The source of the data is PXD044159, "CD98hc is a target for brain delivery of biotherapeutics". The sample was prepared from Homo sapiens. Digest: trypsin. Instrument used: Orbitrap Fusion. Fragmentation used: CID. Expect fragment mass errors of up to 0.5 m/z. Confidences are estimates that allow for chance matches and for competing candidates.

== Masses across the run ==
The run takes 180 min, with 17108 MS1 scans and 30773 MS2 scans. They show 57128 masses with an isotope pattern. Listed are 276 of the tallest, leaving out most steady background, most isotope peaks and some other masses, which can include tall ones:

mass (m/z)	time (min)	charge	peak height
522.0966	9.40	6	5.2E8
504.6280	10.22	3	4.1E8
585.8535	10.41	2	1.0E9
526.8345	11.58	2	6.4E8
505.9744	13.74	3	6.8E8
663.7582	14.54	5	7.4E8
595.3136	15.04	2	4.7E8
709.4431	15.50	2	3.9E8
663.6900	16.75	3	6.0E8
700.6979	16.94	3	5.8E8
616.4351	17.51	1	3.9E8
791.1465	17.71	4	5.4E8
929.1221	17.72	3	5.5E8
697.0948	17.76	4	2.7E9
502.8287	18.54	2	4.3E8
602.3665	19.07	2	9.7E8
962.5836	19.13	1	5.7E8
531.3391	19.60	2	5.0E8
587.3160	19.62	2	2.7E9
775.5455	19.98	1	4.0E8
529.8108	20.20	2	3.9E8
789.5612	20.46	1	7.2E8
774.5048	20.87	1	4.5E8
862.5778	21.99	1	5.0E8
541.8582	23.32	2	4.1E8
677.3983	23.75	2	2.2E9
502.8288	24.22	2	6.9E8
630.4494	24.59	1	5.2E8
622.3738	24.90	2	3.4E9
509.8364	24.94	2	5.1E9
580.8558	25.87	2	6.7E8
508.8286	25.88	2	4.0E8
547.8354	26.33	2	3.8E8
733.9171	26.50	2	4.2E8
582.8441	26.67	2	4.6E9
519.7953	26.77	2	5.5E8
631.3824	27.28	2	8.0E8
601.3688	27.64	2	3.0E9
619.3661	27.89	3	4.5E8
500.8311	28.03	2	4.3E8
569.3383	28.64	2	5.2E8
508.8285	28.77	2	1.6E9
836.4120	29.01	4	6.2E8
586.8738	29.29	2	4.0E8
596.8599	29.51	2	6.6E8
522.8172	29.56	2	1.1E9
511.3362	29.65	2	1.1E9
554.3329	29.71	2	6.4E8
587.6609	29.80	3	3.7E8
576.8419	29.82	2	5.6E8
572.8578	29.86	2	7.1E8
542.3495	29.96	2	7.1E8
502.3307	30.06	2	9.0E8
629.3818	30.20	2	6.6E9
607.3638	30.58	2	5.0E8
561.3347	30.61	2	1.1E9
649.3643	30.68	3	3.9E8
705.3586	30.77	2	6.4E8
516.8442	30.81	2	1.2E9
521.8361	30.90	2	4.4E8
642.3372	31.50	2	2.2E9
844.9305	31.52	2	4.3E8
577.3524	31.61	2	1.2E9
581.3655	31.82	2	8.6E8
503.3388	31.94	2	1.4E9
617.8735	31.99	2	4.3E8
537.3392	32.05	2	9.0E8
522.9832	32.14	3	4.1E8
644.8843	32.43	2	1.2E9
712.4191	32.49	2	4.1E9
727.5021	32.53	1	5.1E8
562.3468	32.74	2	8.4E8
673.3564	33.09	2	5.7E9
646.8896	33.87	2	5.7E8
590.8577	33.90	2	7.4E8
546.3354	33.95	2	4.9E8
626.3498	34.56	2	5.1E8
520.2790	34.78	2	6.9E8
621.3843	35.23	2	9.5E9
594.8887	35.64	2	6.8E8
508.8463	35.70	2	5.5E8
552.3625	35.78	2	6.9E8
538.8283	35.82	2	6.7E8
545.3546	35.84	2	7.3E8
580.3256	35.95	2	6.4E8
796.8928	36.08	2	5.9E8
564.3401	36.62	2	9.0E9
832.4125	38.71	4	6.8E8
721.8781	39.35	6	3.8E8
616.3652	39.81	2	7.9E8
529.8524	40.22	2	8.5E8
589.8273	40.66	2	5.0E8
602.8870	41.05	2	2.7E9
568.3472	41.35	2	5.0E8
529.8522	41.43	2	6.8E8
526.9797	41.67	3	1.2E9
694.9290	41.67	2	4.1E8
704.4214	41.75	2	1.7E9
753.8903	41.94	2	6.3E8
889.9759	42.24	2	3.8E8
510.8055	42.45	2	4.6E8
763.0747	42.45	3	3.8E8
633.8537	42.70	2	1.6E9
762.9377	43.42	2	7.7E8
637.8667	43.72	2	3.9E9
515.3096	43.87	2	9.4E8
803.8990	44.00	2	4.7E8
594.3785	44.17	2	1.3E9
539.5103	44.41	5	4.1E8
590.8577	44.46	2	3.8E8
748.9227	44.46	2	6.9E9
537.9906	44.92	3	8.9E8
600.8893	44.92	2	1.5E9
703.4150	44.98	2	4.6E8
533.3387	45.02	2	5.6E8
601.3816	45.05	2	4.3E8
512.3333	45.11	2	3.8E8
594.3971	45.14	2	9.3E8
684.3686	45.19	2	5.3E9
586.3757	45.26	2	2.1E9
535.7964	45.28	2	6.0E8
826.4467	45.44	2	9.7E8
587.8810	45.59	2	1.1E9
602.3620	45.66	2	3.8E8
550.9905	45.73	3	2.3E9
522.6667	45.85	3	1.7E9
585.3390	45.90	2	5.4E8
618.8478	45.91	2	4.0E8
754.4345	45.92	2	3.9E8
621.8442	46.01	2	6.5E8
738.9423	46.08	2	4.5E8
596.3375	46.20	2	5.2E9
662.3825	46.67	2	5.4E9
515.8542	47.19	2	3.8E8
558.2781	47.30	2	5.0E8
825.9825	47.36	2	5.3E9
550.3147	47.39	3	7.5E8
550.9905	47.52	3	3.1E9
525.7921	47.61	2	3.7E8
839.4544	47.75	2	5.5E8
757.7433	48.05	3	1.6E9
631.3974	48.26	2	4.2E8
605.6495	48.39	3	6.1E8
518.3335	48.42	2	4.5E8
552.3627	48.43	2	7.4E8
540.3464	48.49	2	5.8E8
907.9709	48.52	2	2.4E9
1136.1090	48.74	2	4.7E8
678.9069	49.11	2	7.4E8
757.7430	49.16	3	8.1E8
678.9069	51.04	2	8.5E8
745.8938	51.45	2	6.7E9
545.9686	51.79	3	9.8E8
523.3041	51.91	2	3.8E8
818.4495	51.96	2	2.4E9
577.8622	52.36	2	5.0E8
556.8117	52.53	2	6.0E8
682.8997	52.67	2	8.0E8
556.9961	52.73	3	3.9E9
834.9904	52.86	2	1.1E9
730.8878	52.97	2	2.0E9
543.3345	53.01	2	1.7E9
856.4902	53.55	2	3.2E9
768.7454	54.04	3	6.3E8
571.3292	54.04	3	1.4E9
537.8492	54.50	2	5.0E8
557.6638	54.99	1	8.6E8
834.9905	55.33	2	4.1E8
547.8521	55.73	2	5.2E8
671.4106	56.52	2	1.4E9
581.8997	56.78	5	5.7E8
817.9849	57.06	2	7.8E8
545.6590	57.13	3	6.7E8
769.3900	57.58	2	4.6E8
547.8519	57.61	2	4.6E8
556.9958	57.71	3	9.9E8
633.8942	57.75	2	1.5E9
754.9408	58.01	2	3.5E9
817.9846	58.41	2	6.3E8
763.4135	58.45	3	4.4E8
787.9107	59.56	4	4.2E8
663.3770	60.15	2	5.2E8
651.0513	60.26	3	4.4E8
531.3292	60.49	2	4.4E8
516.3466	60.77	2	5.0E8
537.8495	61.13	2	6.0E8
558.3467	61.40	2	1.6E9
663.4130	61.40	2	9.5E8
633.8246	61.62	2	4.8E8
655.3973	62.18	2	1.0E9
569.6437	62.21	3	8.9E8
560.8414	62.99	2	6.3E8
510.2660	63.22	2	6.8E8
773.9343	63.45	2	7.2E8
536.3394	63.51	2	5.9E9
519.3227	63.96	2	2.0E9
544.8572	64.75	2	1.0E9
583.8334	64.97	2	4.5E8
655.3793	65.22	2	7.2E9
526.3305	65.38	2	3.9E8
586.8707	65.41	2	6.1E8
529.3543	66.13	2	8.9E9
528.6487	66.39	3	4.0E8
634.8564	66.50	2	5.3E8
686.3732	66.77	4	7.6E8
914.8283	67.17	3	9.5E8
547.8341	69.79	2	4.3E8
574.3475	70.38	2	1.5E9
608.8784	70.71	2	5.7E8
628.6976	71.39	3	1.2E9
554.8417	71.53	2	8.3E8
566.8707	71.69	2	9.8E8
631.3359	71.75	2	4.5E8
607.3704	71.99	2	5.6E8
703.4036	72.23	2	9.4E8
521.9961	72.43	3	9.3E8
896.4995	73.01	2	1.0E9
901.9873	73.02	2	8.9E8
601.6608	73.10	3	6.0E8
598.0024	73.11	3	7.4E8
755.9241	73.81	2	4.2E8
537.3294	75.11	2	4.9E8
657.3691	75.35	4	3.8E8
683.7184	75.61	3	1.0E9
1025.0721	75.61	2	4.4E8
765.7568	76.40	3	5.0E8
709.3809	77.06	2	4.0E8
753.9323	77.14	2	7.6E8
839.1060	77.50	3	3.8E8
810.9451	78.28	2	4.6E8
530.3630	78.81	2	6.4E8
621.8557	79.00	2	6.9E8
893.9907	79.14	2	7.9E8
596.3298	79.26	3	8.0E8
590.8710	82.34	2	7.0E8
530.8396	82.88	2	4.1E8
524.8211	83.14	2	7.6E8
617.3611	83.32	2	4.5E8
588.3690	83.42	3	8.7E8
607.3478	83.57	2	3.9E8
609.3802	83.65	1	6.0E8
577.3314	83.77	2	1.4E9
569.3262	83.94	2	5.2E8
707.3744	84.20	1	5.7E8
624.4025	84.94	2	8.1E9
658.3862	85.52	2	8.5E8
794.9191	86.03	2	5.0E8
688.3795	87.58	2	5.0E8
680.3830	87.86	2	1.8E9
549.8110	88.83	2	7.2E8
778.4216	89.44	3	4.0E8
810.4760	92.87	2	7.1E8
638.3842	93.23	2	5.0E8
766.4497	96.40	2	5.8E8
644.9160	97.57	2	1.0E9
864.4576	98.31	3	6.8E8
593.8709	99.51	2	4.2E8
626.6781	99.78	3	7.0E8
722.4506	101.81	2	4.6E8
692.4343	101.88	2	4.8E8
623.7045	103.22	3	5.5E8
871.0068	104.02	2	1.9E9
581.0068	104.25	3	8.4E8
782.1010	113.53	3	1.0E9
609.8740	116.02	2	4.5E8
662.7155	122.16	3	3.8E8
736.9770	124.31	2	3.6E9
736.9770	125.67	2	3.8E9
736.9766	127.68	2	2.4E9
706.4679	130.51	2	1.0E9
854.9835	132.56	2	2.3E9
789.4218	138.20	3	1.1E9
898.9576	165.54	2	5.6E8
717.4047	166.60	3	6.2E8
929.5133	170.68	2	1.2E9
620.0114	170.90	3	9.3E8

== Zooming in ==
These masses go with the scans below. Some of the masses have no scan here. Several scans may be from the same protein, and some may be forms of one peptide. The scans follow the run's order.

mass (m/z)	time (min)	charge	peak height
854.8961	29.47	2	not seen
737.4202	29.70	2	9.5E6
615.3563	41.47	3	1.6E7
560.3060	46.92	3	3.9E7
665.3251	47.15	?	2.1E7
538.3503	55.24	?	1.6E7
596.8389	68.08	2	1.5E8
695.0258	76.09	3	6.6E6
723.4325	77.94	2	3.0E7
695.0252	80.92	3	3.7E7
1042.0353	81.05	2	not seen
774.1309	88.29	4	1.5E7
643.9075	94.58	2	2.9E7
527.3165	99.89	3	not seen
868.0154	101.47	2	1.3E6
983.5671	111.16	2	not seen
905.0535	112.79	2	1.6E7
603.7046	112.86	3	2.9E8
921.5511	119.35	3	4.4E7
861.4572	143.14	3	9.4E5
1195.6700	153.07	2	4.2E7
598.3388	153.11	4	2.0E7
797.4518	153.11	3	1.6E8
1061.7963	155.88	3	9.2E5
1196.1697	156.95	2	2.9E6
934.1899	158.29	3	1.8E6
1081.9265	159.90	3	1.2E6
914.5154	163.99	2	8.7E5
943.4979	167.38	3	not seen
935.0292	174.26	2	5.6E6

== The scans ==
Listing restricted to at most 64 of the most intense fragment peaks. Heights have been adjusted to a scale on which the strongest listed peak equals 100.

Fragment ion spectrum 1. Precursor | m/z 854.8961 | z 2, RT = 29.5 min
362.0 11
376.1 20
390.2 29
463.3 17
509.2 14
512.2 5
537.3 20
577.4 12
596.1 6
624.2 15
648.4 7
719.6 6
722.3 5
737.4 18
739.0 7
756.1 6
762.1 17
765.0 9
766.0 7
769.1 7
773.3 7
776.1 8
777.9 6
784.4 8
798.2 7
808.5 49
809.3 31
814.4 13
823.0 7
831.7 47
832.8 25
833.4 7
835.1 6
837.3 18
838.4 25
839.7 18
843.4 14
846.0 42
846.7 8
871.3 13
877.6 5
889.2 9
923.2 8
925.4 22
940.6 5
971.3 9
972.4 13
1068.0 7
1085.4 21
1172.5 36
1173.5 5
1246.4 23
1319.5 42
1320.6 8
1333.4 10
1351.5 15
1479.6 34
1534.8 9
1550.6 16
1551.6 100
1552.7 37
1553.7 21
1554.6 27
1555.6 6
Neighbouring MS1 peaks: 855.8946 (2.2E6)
Ranked matches:
#1 (+229.16)-C(+57.02)FSC(+57.02)STC(+57.02)NSK(+229.16) [almost certain]
Fragment matches:
a1 362.0
y1 376.1
b1 390.2
y2 463.3
a2 509.2
b2 537.3
y3 577.4
a3 596.1
b3 624.2
y4 737.4
b4 784.4
y5 838.4
precursor-H2O 2+ 846.0
b5 871.3
y6 925.4
b6 972.4
y7 1085.4
y8 1172.5
y8 13C 1173.5
b8 1246.4
y9 1319.5
y9 13C 1320.6
b9 1333.4

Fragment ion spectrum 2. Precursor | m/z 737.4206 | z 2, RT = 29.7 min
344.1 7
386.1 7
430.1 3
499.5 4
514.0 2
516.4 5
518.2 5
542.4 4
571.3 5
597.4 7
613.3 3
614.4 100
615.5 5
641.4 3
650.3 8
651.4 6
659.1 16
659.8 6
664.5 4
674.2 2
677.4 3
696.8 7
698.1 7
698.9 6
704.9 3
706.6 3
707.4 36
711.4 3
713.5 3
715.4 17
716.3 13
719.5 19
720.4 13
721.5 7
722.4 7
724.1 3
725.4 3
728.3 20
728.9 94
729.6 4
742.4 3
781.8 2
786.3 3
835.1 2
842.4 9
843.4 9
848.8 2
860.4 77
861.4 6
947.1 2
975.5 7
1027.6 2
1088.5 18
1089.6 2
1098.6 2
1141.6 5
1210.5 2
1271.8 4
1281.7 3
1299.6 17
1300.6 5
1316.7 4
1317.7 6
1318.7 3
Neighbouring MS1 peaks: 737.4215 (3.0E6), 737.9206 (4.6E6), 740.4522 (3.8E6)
Ranked matches:
#1 (+229.16)-RLDQLTANSAR [almost certain]
Fragment matches:
b1 386.1
y5 518.2
b3-NH3 597.4
b3 614.4
b3 13C 615.5
y7-NH3 715.4
b4-NH3 725.4
precursor-H2O 2+ 728.3
b4 742.4
y8-H2O 842.4
y8-NH3 843.4
y8 860.4
y8 13C 861.4
y9 975.5
b7 1027.6
y10 1088.5
y10 13C 1089.6
b8 1141.6
b10-H2O 1281.7
b10 1299.6
b10 13C 1300.6

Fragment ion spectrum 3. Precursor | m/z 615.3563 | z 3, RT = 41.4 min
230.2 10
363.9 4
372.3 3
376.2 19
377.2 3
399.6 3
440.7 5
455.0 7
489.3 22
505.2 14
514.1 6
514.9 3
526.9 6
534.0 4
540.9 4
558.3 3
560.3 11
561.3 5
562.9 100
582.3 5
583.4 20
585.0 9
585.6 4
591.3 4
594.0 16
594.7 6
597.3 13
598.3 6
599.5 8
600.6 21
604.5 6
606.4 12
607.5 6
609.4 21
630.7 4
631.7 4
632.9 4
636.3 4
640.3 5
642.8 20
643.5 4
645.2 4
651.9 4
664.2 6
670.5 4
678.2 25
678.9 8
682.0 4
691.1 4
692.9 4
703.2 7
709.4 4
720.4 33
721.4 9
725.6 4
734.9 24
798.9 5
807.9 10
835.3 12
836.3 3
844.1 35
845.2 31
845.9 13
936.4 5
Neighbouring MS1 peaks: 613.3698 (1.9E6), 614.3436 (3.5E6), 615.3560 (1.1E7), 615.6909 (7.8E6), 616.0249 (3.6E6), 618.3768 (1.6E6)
Ranked matches:
#1 (+229.16)-K(+229.16)GTYTDC(+57.02)AIK(+229.16) [almost certain]
Fragment matches:
y1 376.2
y1 13C 377.2
y2 489.3
b5 2+ 505.2
y3 560.3
y3 13C 561.3
b6 2+ 562.9
y8 2+ 600.6
precursor-H2O 3+ 609.4
b7 2+ 642.8
b8 2+ 678.2
y4 720.4
y4 13C 721.4
b9 2+ 734.9
y5 835.3
y5 13C 836.3
y6 936.4

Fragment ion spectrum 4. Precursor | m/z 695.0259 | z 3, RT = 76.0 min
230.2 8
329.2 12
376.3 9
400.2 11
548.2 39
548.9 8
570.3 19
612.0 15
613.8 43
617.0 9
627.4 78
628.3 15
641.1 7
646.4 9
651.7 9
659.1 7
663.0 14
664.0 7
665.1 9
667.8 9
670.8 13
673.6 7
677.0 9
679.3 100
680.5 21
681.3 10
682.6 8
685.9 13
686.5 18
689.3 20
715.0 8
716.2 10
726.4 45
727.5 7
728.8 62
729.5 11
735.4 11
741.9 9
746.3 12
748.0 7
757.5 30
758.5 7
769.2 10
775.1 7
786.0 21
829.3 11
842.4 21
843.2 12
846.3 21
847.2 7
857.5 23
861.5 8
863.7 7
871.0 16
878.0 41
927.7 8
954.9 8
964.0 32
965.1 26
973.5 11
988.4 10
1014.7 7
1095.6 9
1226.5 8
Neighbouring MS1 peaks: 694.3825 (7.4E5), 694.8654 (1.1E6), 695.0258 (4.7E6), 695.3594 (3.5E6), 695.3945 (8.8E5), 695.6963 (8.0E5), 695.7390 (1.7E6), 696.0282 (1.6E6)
Ranked matches:
#1 (+229.16)-RSYVSSGEMMVGGLAPGR [almost certain]
Fragment matches:
y3 329.2
y4 400.2
b8 2+ 548.2
y6 570.3
b9 2+ 613.8
y7 627.4
y7 13C 628.3
b10 2+ 679.3
precursor-H2O 3+ 689.3
y8 726.4
y8 13C 727.5
b11 2+ 728.8
b4 735.4
b12 2+ 757.5
b13 2+ 786.0
b14 2+ 842.4
y9 857.5
b15 2+ 878.0
b17 2+ 954.9
y10 988.4
b8 1095.6
b9 1226.5

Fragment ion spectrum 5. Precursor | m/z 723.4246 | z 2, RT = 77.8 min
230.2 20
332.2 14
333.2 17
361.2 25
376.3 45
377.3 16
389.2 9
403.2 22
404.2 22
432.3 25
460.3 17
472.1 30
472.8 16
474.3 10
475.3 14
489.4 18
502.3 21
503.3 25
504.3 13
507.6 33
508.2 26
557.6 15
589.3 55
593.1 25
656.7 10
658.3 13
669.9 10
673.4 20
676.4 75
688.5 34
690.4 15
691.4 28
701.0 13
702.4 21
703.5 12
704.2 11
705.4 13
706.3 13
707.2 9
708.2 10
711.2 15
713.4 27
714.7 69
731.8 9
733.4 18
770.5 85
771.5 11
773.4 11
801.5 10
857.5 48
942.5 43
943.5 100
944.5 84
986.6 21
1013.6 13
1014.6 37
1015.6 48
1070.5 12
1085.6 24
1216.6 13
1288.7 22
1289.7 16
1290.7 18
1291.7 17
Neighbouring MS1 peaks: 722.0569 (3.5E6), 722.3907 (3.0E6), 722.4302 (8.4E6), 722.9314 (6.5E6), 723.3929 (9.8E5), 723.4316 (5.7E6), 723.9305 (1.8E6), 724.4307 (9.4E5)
Ranked matches:
#1 (+229.16)-MVESPPSLK(+229.16) [almost certain]
Fragment matches:
a1 333.2
b1 361.2
y1 376.3
y1 13C 377.3
a2 432.3
b2 460.3
y2 489.4
b3 589.3
b4-H2O 658.3
y4 673.4
b4 676.4
precursor-H2O 2+ 714.7
y5 770.5
y5 13C 771.5
b5 773.4
y6 857.5
y7 986.6
b8 1070.5
y8 1085.6

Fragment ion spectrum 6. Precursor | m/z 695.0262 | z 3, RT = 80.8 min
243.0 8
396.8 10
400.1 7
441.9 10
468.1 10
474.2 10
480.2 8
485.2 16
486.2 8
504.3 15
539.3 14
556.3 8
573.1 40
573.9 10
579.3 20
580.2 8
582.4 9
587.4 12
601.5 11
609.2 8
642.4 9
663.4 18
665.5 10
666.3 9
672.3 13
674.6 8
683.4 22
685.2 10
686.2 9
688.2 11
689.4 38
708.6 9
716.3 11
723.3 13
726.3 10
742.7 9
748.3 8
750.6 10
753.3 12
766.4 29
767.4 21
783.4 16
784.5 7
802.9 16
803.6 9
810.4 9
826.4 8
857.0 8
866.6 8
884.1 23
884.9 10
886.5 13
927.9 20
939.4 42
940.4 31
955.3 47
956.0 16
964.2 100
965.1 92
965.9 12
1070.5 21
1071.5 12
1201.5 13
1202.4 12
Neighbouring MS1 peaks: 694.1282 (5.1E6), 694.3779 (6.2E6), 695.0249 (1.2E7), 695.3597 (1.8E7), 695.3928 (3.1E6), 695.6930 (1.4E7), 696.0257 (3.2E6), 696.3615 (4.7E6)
Ranked matches:
#1 (+229.16)-SYVSSGEMMVGGLAPGRR [almost certain]
Fragment matches:
y4 2+ 243.0
y9 2+ 441.9
b2 480.2
y4 485.2
y5-NH3 539.3
y5 556.3
y11 2+ 573.1
b3 579.3
b3 13C 580.2
b9 2+ 601.5
y7 726.3
b5 or y15 2+ 753.3
y8-NH3 766.4
y8 783.4
y8 13C 784.5
y16 2+ 802.9
b6 810.4
y17 2+ 884.1
b7 939.4
b7 13C 940.4
b17 2+ 955.3
b8 1070.5
b8 13C 1071.5
b9 1201.5
b9 13C 1202.4

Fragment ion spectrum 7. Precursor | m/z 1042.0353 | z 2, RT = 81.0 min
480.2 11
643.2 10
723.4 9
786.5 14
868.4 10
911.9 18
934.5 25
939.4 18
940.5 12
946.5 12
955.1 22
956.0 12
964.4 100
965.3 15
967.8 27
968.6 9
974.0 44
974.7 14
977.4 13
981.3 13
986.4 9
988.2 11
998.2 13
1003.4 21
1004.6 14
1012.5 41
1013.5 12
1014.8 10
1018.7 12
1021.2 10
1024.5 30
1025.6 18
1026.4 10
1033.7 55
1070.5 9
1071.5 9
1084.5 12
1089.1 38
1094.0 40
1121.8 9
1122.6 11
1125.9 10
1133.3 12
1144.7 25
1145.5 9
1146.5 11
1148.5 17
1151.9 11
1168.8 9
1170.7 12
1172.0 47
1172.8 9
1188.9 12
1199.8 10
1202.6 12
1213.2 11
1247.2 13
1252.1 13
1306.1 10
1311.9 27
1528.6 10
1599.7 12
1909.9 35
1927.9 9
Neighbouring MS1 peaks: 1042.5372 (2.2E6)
The same neutral mass as scan 6, in a different charge state and at about the same time. The peaks in common include that scan's b2, b7, b8 and b17 2+.
Ranked matches:
#1 (+229.16)-SYVSSGEMMVGGLAPGRR [about even]
Fragment matches:
b2 480.2
b7 939.4
b7 13C 940.5
b17 2+ 955.1
b8 1070.5
y11 1144.7
y11 13C 1145.5

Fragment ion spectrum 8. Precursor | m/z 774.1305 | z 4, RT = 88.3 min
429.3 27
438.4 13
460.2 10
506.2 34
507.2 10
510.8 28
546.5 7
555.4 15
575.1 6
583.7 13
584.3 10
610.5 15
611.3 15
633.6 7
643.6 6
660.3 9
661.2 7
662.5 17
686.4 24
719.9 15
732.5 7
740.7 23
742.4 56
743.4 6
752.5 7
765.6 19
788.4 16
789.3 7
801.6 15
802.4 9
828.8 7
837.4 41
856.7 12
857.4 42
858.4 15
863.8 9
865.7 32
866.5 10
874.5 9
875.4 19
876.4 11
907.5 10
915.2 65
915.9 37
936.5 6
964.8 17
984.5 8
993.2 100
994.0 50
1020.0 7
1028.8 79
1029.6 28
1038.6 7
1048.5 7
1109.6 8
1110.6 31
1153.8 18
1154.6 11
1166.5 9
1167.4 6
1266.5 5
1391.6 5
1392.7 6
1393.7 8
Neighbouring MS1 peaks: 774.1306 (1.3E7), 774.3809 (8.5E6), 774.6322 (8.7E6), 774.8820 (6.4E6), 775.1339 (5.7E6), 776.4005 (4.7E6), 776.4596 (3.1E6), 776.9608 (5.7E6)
Ranked matches:
#1 (+229.16)-FEPGQSYAGVVQYSHSQMQEHVSLR [almost certain]
Fragment matches:
b6 2+ 438.4
b2 506.2
b2 13C 507.2
b8 2+ or y9-H2O 2+ 555.4
y15 3+ 610.5
y5 611.3
y16 3+ 643.6
b4 660.3
y17 3+ 662.5
y12 2+ 719.9
b5 788.4
b5 13C 789.3
y13 2+ 801.6
b6-H2O 857.4
y14 2+ 865.7
b6 875.4
b6 13C 876.4
y15 2+ 915.2
y16 2+ 964.8
y17 2+ 993.2
y18 2+ 1028.8
b7 1038.6
b8 or y9-H2O 1109.6
y20 2+ 1153.8
b9 1166.5
b9 13C 1167.4

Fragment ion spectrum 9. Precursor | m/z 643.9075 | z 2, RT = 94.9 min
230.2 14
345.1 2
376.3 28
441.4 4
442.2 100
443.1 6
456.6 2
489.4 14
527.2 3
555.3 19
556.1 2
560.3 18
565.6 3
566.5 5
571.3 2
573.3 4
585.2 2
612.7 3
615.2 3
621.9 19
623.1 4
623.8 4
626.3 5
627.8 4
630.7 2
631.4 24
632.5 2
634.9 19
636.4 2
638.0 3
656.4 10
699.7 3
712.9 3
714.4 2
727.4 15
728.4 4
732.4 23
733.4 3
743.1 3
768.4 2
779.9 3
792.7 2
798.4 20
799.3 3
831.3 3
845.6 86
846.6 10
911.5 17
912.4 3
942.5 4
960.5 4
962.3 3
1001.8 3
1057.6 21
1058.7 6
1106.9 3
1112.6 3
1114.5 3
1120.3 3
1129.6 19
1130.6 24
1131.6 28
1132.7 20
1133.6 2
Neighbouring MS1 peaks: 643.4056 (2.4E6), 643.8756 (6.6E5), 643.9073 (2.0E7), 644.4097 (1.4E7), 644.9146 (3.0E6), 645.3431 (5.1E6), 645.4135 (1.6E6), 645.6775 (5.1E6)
Ranked matches:
#1 (+229.16)-PDLTAALK(+229.16) [almost certain]
Fragment matches:
y1 376.3
b2 442.2
b2 13C 443.1
y2 489.4
a3 527.2
b3 555.3
b3 13C 556.1
y3 560.3
y4 631.4
y4 13C 632.5
precursor-H2O 2+ 634.9
b4 656.4
y5-H2O 714.4
b5 727.4
b5 13C 728.4
y5 732.4
y5 13C 733.4
b6 798.4
b6 13C 799.3
y6 845.6
y6 13C 846.6
b7 911.5
b7 13C 912.4
y7 960.5

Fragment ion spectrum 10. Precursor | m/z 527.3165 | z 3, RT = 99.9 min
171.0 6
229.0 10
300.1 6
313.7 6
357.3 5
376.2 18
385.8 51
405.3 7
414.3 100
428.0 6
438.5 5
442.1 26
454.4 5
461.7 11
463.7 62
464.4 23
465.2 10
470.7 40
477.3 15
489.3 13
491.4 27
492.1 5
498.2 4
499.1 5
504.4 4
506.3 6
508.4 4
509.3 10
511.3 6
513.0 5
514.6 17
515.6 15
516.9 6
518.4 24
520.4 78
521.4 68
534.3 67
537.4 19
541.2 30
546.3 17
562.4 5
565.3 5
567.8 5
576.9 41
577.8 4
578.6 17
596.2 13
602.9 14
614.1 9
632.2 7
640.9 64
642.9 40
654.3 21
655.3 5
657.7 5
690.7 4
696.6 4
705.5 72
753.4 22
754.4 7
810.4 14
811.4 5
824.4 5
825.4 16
Ranked matches:
#1 GLEQLLVGGSHLK(+229.16) [almost certain]
Fragment matches:
b2 171.0
b3 300.1
y1 376.2
y5 2+ 385.8
y6 2+ 414.3
y7 2+ 463.7
y11 3+ 470.7
y2 489.3
y8 2+ 520.4
b11-H2O 2+ 537.4
b5 541.2
b11 2+ 546.3
y9 2+ 576.9
b12 2+ 602.9
y10 2+ 640.9
b6 654.3
b6 13C 655.3
y11 2+ 705.5
b8 810.4
b8 13C 811.4

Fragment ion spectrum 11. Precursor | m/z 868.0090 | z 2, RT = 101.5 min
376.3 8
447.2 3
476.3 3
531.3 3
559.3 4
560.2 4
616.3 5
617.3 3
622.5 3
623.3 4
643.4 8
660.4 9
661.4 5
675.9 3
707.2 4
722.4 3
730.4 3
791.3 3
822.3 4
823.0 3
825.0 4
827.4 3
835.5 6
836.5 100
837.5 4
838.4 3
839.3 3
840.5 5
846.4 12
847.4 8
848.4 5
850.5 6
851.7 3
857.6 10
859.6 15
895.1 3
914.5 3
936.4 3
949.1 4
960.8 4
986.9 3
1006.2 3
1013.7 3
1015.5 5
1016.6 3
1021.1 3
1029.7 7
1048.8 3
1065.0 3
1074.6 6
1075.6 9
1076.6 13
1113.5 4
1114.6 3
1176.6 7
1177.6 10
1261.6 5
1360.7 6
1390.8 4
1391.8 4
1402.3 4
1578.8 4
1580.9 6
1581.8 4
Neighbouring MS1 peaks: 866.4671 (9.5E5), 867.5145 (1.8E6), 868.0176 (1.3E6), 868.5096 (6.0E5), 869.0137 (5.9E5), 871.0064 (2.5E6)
Ranked matches: unassigned

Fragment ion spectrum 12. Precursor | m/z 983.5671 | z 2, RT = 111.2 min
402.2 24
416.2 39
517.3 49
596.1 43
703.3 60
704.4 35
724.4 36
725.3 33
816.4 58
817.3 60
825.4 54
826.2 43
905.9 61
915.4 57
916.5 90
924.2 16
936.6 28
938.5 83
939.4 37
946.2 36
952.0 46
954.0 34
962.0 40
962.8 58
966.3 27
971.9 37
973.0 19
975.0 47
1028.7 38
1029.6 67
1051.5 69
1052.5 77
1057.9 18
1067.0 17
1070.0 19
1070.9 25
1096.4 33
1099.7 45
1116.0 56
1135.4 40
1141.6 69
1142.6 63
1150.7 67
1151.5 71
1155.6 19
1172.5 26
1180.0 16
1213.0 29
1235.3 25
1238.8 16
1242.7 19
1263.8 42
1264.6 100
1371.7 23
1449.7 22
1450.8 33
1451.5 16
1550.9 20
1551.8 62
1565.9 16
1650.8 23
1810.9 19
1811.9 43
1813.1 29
Ranked matches:
#1 (+229.16)-SVTGEIVLITGAGHGIGR [almost certain]
Fragment matches:
y4 402.2
b2 416.2
b3 517.3
b5 703.3
b5 13C 704.4
y8 724.4
b6 816.4
y9 825.4
b7 915.4
y10 938.5
y10 13C 939.4
b8 1028.7
y11 1051.5
b9 1141.6
b9 13C 1142.6
y12 1150.7
b10 1242.7
y13 1263.8
y15 1449.7
y16 1550.9

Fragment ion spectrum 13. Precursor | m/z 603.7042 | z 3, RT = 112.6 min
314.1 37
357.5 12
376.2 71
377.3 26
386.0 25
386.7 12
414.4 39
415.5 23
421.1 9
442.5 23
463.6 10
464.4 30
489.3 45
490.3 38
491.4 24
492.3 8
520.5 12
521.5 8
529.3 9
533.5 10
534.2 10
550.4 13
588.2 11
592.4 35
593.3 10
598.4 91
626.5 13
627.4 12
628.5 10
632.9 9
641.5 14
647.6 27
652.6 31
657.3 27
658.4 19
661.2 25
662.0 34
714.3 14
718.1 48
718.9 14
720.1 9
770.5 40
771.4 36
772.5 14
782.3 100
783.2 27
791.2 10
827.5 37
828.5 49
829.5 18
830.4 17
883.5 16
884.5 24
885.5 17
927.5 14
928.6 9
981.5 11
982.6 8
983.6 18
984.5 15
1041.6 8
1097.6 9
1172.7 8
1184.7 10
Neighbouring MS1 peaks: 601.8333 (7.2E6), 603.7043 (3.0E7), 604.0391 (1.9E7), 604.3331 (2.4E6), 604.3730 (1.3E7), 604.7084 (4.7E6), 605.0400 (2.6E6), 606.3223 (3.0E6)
Relative to scan 10, this peptide measures about 229.16 Da heavier. The peaks in common include that scan's y1, y2, y6 2+ and y7 2+. Moved by the same mass: that scan's b3 to 529.3, b6 to 883.5.
Ranked matches:
#1 (+229.16)-GLEQLLVGGSHLK(+229.16) [almost certain]
Fragment matches:
y1 376.2
y1 13C 377.3
y6 2+ 414.4
b6 2+ 442.5
y7 2+ 463.6
y2 489.3
y8 2+ or b8 2+ 520.5
b3 529.3
b10 2+ 592.4
y3 626.5
b4 657.3
y5 or b5 770.5
y6 827.5
b6 883.5
b7 982.6

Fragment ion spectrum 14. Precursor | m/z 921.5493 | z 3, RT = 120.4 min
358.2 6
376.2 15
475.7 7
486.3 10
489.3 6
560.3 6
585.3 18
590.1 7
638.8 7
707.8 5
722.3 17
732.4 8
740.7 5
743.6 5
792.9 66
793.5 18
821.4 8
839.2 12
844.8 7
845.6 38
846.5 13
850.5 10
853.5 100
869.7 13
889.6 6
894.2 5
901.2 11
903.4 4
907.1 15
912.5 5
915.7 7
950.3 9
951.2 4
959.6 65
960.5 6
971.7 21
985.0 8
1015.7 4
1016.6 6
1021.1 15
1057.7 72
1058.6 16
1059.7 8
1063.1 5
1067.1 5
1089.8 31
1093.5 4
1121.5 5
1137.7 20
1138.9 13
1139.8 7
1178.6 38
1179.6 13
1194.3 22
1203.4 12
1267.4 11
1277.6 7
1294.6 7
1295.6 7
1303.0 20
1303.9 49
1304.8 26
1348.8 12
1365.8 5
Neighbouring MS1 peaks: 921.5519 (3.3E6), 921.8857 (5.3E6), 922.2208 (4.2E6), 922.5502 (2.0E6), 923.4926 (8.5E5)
Relative to scan 9, the neutral mass is about 1475.83 Da heavier. Recurring here: that scan's y1, y2, y3, y5 and y6.
Ranked matches:
#1 (+229.16)-QQVHVELDVAK(+229.16)PDLTAALK(+229.16) [almost certain]
Fragment matches:
y1 376.2
b6 2+ 475.7
b2 486.3
y2 489.3
y3 560.3
b3 585.3
b4 722.3
y5 732.4
y10 2+ 743.6
y11 2+ 792.9
b5 821.4
y6 845.6
y6 13C 846.5
y12 2+ 850.5
b11 2+ 853.5
y13 2+ 907.1
b13 2+ 959.6
y14 2+ 971.7
b14 2+ 1016.6
y15 2+ 1021.1
y8 1057.7
y8 13C 1058.6
b15 2+ 1067.1
y16 2+ 1089.8
b17 2+ 1137.7
b8 1178.6
b8 13C 1179.6
b18 2+ or y18-H2O 2+ 1194.3
y18 2+ 1203.4
b9 1277.6
b10 1348.8

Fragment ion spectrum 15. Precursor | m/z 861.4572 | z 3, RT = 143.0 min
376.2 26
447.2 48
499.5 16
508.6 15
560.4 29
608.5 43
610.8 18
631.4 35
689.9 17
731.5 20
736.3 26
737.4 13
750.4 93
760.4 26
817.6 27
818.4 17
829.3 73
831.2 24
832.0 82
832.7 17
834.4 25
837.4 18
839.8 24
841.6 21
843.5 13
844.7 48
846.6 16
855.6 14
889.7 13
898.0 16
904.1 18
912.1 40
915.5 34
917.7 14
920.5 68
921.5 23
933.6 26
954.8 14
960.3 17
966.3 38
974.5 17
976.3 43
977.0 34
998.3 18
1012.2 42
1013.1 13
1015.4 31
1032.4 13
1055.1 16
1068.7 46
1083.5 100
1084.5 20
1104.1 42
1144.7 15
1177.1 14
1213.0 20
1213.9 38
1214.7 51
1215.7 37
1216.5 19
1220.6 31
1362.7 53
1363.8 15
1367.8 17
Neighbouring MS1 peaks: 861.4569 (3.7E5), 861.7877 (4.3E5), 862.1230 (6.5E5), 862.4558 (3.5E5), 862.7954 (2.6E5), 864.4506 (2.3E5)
Ranked matches:
#1 (+229.16)-LAEMGLATQAFHYC(+57.02)EAIAK(+229.16) [almost certain]
Fragment matches:
y1 376.2
y2 447.2
y3 560.4
b10 2+ 608.5
y8 2+ 610.8
y4 631.4
b12 2+ 750.4
y5 760.4
b13 2+ 832.0
y12 2+ 834.4
precursor-H2O 3+ 855.6
b14 2+ 912.1
b7 915.5
y6 920.5
y6 13C 921.5
y15 2+ 954.8
b15 2+ 976.3
b16 2+ 1012.2
b17 2+ 1068.7
y7 1083.5
y7 13C 1084.5
b18 2+ 1104.1
b9 1144.7
y8 1220.6
b11 1362.7
b11 13C 1363.8
y9 1367.8

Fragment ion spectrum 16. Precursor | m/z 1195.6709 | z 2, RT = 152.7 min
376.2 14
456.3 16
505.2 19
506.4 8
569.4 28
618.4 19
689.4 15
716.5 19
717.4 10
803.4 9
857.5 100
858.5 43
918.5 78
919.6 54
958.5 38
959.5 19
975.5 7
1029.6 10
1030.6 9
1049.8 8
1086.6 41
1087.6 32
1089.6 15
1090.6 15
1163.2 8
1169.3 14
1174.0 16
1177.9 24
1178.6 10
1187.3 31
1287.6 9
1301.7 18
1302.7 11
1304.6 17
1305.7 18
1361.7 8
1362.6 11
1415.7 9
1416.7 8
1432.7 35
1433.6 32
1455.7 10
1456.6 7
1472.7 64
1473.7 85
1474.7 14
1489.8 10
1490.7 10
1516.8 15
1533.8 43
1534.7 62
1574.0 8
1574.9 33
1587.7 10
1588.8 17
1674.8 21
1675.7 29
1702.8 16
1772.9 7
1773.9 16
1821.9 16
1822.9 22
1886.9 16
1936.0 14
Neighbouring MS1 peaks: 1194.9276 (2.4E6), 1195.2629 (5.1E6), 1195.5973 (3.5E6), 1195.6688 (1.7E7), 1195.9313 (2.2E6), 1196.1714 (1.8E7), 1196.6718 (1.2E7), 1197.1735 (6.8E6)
Ranked matches:
#1 (+229.16)-LLLFSDGNSQGATPAAIEK(+229.16) [almost certain]
Fragment matches:
y1 376.2
b2 456.3
y2 505.2
y2 13C 506.4
b3 569.4
y3 618.4
y4 689.4
b4 716.5
b4 13C 717.4
b5 803.4
y6 857.5
y6 13C 858.5
b6 918.5
b6 13C 919.6
y7 958.5
y7 13C 959.5
b7 975.5
y8 1029.6
y9 1086.6
y9 13C 1087.6
b8 1089.6
b10-NH3 1287.6
y11 1301.7
y11 13C 1302.7
b10 1304.6
b11 1361.7
y12 1415.7
y12 13C 1416.7
b12 1432.7
b12 13C 1433.6
y13-NH3 1455.7
y13-NH3 13C 1456.6
y13 1472.7
b13-NH3 1516.8
b13 1533.8
y14 1587.7
y15 1674.8
b16 1772.9
y16 1821.9

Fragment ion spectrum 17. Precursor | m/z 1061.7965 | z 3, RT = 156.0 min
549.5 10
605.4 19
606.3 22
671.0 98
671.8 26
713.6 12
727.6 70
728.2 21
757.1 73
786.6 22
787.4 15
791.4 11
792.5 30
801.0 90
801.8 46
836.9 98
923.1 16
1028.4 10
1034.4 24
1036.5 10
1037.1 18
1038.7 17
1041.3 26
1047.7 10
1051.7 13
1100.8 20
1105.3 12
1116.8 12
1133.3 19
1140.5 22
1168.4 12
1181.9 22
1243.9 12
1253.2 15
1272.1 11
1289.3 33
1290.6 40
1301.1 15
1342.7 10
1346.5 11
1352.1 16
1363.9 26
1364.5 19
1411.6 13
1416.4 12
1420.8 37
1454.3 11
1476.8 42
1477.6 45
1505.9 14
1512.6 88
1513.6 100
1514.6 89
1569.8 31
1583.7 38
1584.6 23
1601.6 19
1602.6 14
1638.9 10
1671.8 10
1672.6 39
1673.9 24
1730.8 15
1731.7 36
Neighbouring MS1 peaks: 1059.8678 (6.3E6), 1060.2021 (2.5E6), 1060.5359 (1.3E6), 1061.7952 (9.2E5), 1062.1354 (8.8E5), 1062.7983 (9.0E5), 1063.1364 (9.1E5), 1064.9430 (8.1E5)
Ranked matches:
#1 (+229.16)-YC(+57.02)EHDFQMLFAPC(+57.02)C(+57.02)GSC(+57.02)GEFIIGR [highly likely]
Fragment matches:
y5 605.4
b8 2+ 671.0
b9 2+ 727.6
y13 2+ 757.1
y7 791.4
y14 2+ 792.5
b10 2+ 801.0
y9 1038.7
b16 2+ or y19-H2O 2+ 1116.8
b20 2+ 1363.9
b22 2+ 1476.8
y13 1512.6
y13 13C 1513.6
y14 1583.7
y14 13C 1584.6
b11 1671.8
y15 1730.8

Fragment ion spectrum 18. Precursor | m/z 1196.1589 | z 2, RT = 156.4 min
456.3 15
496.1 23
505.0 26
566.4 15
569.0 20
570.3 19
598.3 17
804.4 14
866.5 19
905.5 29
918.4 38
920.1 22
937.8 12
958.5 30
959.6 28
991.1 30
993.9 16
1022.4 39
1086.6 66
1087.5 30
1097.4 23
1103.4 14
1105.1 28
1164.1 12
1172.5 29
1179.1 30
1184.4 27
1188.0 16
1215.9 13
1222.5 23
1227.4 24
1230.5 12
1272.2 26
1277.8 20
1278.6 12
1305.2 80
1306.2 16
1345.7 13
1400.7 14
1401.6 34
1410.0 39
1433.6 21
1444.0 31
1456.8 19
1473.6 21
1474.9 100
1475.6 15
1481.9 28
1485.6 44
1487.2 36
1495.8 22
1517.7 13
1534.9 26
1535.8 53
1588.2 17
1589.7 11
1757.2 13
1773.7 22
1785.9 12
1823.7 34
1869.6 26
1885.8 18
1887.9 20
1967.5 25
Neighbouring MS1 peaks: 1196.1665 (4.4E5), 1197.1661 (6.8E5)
Relative to scan 16, this peptide measures about 0.98 Da heavier. The peaks in common include that scan's b2, b6, y2, y7 and y9.
Ranked matches:
#1 (+229.16)-LLLFSDGNSQ(+0.98)GATPAAIEK(+229.16) [highly likely]
#2 (+229.16)-LLLFSDGN(+0.98)SQGATPAAIEK(+229.16) [less likely]
These differ only in where the modification sits.
Fragment matches (best match):
b2 456.3
y2 505.0
b6 918.4
y7 958.5
y9 1086.6
y9 13C 1087.5
b11-NH3 1345.7
b12 1433.6
y13 1473.6
b13-NH3 1517.7
b13 1534.9
b16 1773.7

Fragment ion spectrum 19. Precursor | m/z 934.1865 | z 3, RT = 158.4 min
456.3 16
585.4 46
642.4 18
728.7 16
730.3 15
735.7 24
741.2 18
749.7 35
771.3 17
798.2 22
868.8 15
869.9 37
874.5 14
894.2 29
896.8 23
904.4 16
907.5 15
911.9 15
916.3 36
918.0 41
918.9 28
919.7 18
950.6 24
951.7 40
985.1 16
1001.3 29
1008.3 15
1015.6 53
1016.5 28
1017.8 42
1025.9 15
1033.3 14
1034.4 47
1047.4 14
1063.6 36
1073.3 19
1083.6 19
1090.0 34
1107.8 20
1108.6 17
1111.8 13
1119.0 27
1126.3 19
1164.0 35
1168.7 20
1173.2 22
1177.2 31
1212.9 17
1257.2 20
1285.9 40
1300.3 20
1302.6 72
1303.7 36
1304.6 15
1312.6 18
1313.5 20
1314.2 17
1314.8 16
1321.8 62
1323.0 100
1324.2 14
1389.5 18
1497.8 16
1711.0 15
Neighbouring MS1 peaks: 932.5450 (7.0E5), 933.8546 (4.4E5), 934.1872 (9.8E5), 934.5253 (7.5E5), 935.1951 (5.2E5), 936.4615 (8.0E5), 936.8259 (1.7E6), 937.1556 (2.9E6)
Ranked matches:
#1 (+229.16)-LLEGEENRITIPVQ(+0.98)TFSNLQIR [more likely than not]
#2 (+229.16)-LLEGEENRITIPVQTFSNLQ(+0.98)IR [less likely]
#3 (+229.16)-LLEGEENRITIPVQTFSN(+0.98)LQIR [less likely]
These differ only in where the modification sits.
Fragment matches (best match):
b2 456.3
b3 585.4
b4 642.4
y6 730.3
b11 2+ 749.7
b5 771.3
b12 2+ 798.2
y15 2+ 894.2
b14 2+ 911.9
y17 2+ 1015.6
y9 1107.8
y20 2+ 1173.2
b20 2+ 1257.2
b21 2+ 1314.2
b11 1497.8

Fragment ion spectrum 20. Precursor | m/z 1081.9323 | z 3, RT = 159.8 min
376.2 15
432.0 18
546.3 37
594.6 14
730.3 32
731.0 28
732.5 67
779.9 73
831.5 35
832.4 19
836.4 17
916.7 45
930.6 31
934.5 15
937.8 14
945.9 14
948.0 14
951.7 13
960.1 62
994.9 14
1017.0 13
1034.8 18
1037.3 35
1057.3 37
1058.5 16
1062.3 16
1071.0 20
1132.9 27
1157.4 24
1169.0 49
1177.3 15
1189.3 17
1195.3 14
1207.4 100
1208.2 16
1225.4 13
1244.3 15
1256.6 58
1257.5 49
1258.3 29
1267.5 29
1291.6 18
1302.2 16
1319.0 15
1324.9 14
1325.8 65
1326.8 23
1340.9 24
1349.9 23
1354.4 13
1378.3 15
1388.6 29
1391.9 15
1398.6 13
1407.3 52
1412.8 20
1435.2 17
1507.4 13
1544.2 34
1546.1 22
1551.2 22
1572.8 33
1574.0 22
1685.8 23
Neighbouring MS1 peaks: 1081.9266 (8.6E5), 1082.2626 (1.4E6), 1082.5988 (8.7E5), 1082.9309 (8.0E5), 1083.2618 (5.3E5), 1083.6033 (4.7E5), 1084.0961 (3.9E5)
Ranked matches:
#1 (+229.16)-SDTQ(+0.98)RDTTPLNVLC(+57.02)SPGIQVVSVGIK(+229.16) [about even]
#2 (+229.16)-SDTQRDTTPLN(+0.98)VLC(+57.02)SPGIQVVSVGIK(+229.16) [about even]
These differ only in where the modification sits.
Fragment matches (best match):
y1 376.2
y3 546.3
b11 2+ 730.3
y5 732.5
b12 2+ 779.9
y6 831.5
y6 13C 832.4
b13 2+ 836.4
b14 2+ 916.7
y7 930.6
b15 2+ 960.1
b17 2+ 1037.3
y8 1058.5
b20 2+ 1207.4
b21 2+ 1256.6
y11 1325.8
y11 13C 1326.8
b23 2+ 1349.9
b24 2+ 1378.3
y24 2+ 1407.3
y12 1412.8
b25 2+ 1435.2
y13 1572.8
y13 13C 1574.0

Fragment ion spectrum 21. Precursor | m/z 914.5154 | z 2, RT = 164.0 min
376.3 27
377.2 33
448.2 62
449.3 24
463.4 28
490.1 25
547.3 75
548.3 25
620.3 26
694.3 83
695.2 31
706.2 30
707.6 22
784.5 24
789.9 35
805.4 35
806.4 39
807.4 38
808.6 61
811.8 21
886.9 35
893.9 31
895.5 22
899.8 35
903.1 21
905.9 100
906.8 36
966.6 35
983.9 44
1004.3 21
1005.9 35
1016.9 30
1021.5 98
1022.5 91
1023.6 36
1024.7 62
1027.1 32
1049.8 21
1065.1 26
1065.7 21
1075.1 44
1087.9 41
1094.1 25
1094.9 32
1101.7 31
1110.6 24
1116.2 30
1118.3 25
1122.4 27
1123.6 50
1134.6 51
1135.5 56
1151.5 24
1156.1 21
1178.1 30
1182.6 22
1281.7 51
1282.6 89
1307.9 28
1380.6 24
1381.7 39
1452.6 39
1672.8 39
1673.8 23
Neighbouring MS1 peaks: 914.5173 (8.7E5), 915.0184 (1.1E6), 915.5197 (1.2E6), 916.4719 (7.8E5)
Ranked matches:
#1 (+229.16)-FAVFLSEVSENK(+229.16) [almost certain]
Fragment matches:
y1 376.3
b1 377.2
b2 448.2
b2 13C 449.3
y2 490.1
b3 547.3
b3 13C 548.3
b4 694.3
b4 13C 695.2
y4 706.2
y5 805.4
y7-NH3 1004.3
y7 1021.5
y8 1134.6
y9 1281.7
y10 1380.6
b11 1452.6

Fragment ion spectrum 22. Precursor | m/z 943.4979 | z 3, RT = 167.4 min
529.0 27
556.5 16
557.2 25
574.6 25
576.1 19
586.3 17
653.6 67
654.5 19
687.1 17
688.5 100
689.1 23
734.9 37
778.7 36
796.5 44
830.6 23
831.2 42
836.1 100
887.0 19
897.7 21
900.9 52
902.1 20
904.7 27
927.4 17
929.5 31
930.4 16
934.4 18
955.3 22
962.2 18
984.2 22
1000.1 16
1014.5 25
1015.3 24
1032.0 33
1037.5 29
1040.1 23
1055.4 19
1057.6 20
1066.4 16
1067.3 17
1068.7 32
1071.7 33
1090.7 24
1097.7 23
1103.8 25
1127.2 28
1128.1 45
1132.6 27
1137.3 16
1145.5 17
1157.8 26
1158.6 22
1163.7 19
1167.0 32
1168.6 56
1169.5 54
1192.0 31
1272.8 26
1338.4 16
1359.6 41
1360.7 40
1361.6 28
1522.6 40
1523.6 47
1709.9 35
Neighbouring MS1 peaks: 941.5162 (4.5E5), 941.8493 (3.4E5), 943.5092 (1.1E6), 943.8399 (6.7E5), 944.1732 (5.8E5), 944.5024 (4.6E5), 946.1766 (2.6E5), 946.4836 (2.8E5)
Ranked matches:
#1 (+229.16)-NLVWNAGALHYSDEVEIIQGLTR with an M+1 precursor [less likely]
#2 (+229.16)-NLVWN(+0.98)AGALHYSDEVEIIQGLTR [less likely]
#3 (+229.16)-NLVWNAGALHYSDEVEIIQ(+0.98)GLTR [less likely]
Fragment matches (best match):
b3 556.5
y5-NH3 557.2
b10 2+ 653.6
y6 687.1
b11 2+ 734.9
b12 2+ 778.7
y14 2+ 830.6
b13 2+ 836.1
y15 2+ 887.0
b14 2+ 900.9
b6 927.4
y8 929.5
y8 13C 930.4
b16 2+ 1014.5
b8-H2O 1037.5
b8 1055.4
y10 1157.8
y10 13C 1158.6
b9 1168.6
b19 2+ 1192.0
y12 1359.6
y12 13C 1360.7
y13 1522.6
y13 13C 1523.6

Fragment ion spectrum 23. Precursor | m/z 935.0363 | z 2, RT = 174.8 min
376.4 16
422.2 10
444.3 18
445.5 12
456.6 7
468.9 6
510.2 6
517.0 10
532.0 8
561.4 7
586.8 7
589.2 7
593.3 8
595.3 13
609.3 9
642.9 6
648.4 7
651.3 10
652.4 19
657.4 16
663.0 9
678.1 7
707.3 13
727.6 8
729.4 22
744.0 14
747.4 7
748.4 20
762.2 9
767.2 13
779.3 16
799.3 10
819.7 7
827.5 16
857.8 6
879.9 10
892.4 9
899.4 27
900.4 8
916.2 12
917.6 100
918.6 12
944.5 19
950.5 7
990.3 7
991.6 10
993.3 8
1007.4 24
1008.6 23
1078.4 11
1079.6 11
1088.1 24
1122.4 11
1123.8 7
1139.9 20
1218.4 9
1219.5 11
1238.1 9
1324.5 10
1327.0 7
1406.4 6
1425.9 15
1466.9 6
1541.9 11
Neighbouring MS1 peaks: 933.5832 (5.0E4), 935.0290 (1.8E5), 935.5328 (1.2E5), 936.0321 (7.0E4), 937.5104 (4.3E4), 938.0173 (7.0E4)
Ranked matches:
#1 (+229.16)-VDFSLAGALN(+0.98)AGFK(+229.16) [about even]
Fragment matches:
y1 376.4
b2 444.3
y4 651.3
y5-H2O 748.4
y7 950.5
y9 1078.4
y12 1425.9

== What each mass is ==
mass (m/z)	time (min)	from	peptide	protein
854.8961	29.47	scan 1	(+229.16)-C(+57.02)FSC(+57.02)STC(+57.02)NSK(+229.16)	LIMS2
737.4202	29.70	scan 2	(+229.16)-RLDQLTANSAR	GFAP
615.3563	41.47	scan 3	(+229.16)-K(+229.16)GTYTDC(+57.02)AIK(+229.16)	COL6A1
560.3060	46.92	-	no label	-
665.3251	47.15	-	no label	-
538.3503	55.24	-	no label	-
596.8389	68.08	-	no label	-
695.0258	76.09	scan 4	(+229.16)-RSYVSSGEMMVGGLAPGR	GFAP
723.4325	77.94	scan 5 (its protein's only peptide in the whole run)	(+229.16)-MVESPPSLK(+229.16)	ALG11 (rests on one peptide)
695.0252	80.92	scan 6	(+229.16)-SYVSSGEMMVGGLAPGRR	GFAP
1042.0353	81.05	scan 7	(+229.16)-SYVSSGEMMVGGLAPGRR (uncertain)	GFAP, if the peptide is right
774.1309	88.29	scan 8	(+229.16)-FEPGQSYAGVVQYSHSQMQEHVSLR	COL6A1
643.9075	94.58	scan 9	(+229.16)-PDLTAALK(+229.16)	GFAP
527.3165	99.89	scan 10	GLEQLLVGGSHLK(+229.16)	COL6A1
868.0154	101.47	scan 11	no label	-
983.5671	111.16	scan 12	(+229.16)-SVTGEIVLITGAGHGIGR	HSD17B11
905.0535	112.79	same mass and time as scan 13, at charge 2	(+229.16)-GLEQLLVGGSHLK(+229.16)	COL6A1
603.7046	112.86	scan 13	(+229.16)-GLEQLLVGGSHLK(+229.16)	COL6A1
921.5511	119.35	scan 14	(+229.16)-QQVHVELDVAK(+229.16)PDLTAALK(+229.16)	GFAP
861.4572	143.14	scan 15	(+229.16)-LAEMGLATQAFHYC(+57.02)EAIAK(+229.16)	SEC16A
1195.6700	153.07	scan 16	(+229.16)-LLLFSDGNSQGATPAAIEK(+229.16)	COL6A1
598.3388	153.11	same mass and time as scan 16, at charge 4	(+229.16)-LLLFSDGNSQGATPAAIEK(+229.16)	COL6A1
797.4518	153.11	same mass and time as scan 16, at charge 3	(+229.16)-LLLFSDGNSQGATPAAIEK(+229.16)	COL6A1
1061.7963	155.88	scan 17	(+229.16)-YC(+57.02)EHDFQMLFAPC(+57.02)C(+57.02)GSC(+57.02)GEFIIGR	LIMS2
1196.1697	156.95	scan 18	(+229.16)-LLLFSDGNSQ(+0.98)GATPAAIEK(+229.16) (site uncertain)	COL6A1
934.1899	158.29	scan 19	(+229.16)-LLEGEENRITIPVQ(+0.98)TFSNLQIR (site uncertain)	GFAP
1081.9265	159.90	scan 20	(+229.16)-SDTQ(+0.98)RDTTPLNVLC(+57.02)SPGIQVVSVGIK(+229.16) (site uncertain)	COL6A1
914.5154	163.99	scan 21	(+229.16)-FAVFLSEVSENK(+229.16)	LRRC8C (or a close relative)
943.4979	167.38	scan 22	(+229.16)-NLVWNAGALHYSDEVEIIQGLTR with an M+1 precursor (only a guess)	COL6A1, if the peptide is right
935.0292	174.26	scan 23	(+229.16)-VDFSLAGALN(+0.98)AGFK(+229.16) (uncertain)	GFAP, if the peptide is right

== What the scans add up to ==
- Scans 1 and 17: 2 peptides of LIM and senescent cell antigen-like-containing domain protein 2 (LIMS2, Q7Z4I7). These scans cover residues 63-86 and 280-289 of its 341 residues.
- Scans 2, 4, 6, 9, 14 and 19: 6 peptides of Glial fibrillary acidic protein (GFAP, P14136). These scans cover residues 12-30, 126-136, 218-236 and 369-390 of its 432 residues. Scans 7 and 23 may belong here too.
- Scans 3, 8, 10, 13, 16, 18 and 20: 5 peptides of Collagen alpha-1(VI) chain (COL6A1, P12109). These scans cover residues 125-134, 136-148, 653-677, 732-757 and 939-957 of its 1028 residues. Scan 22 may belong here too.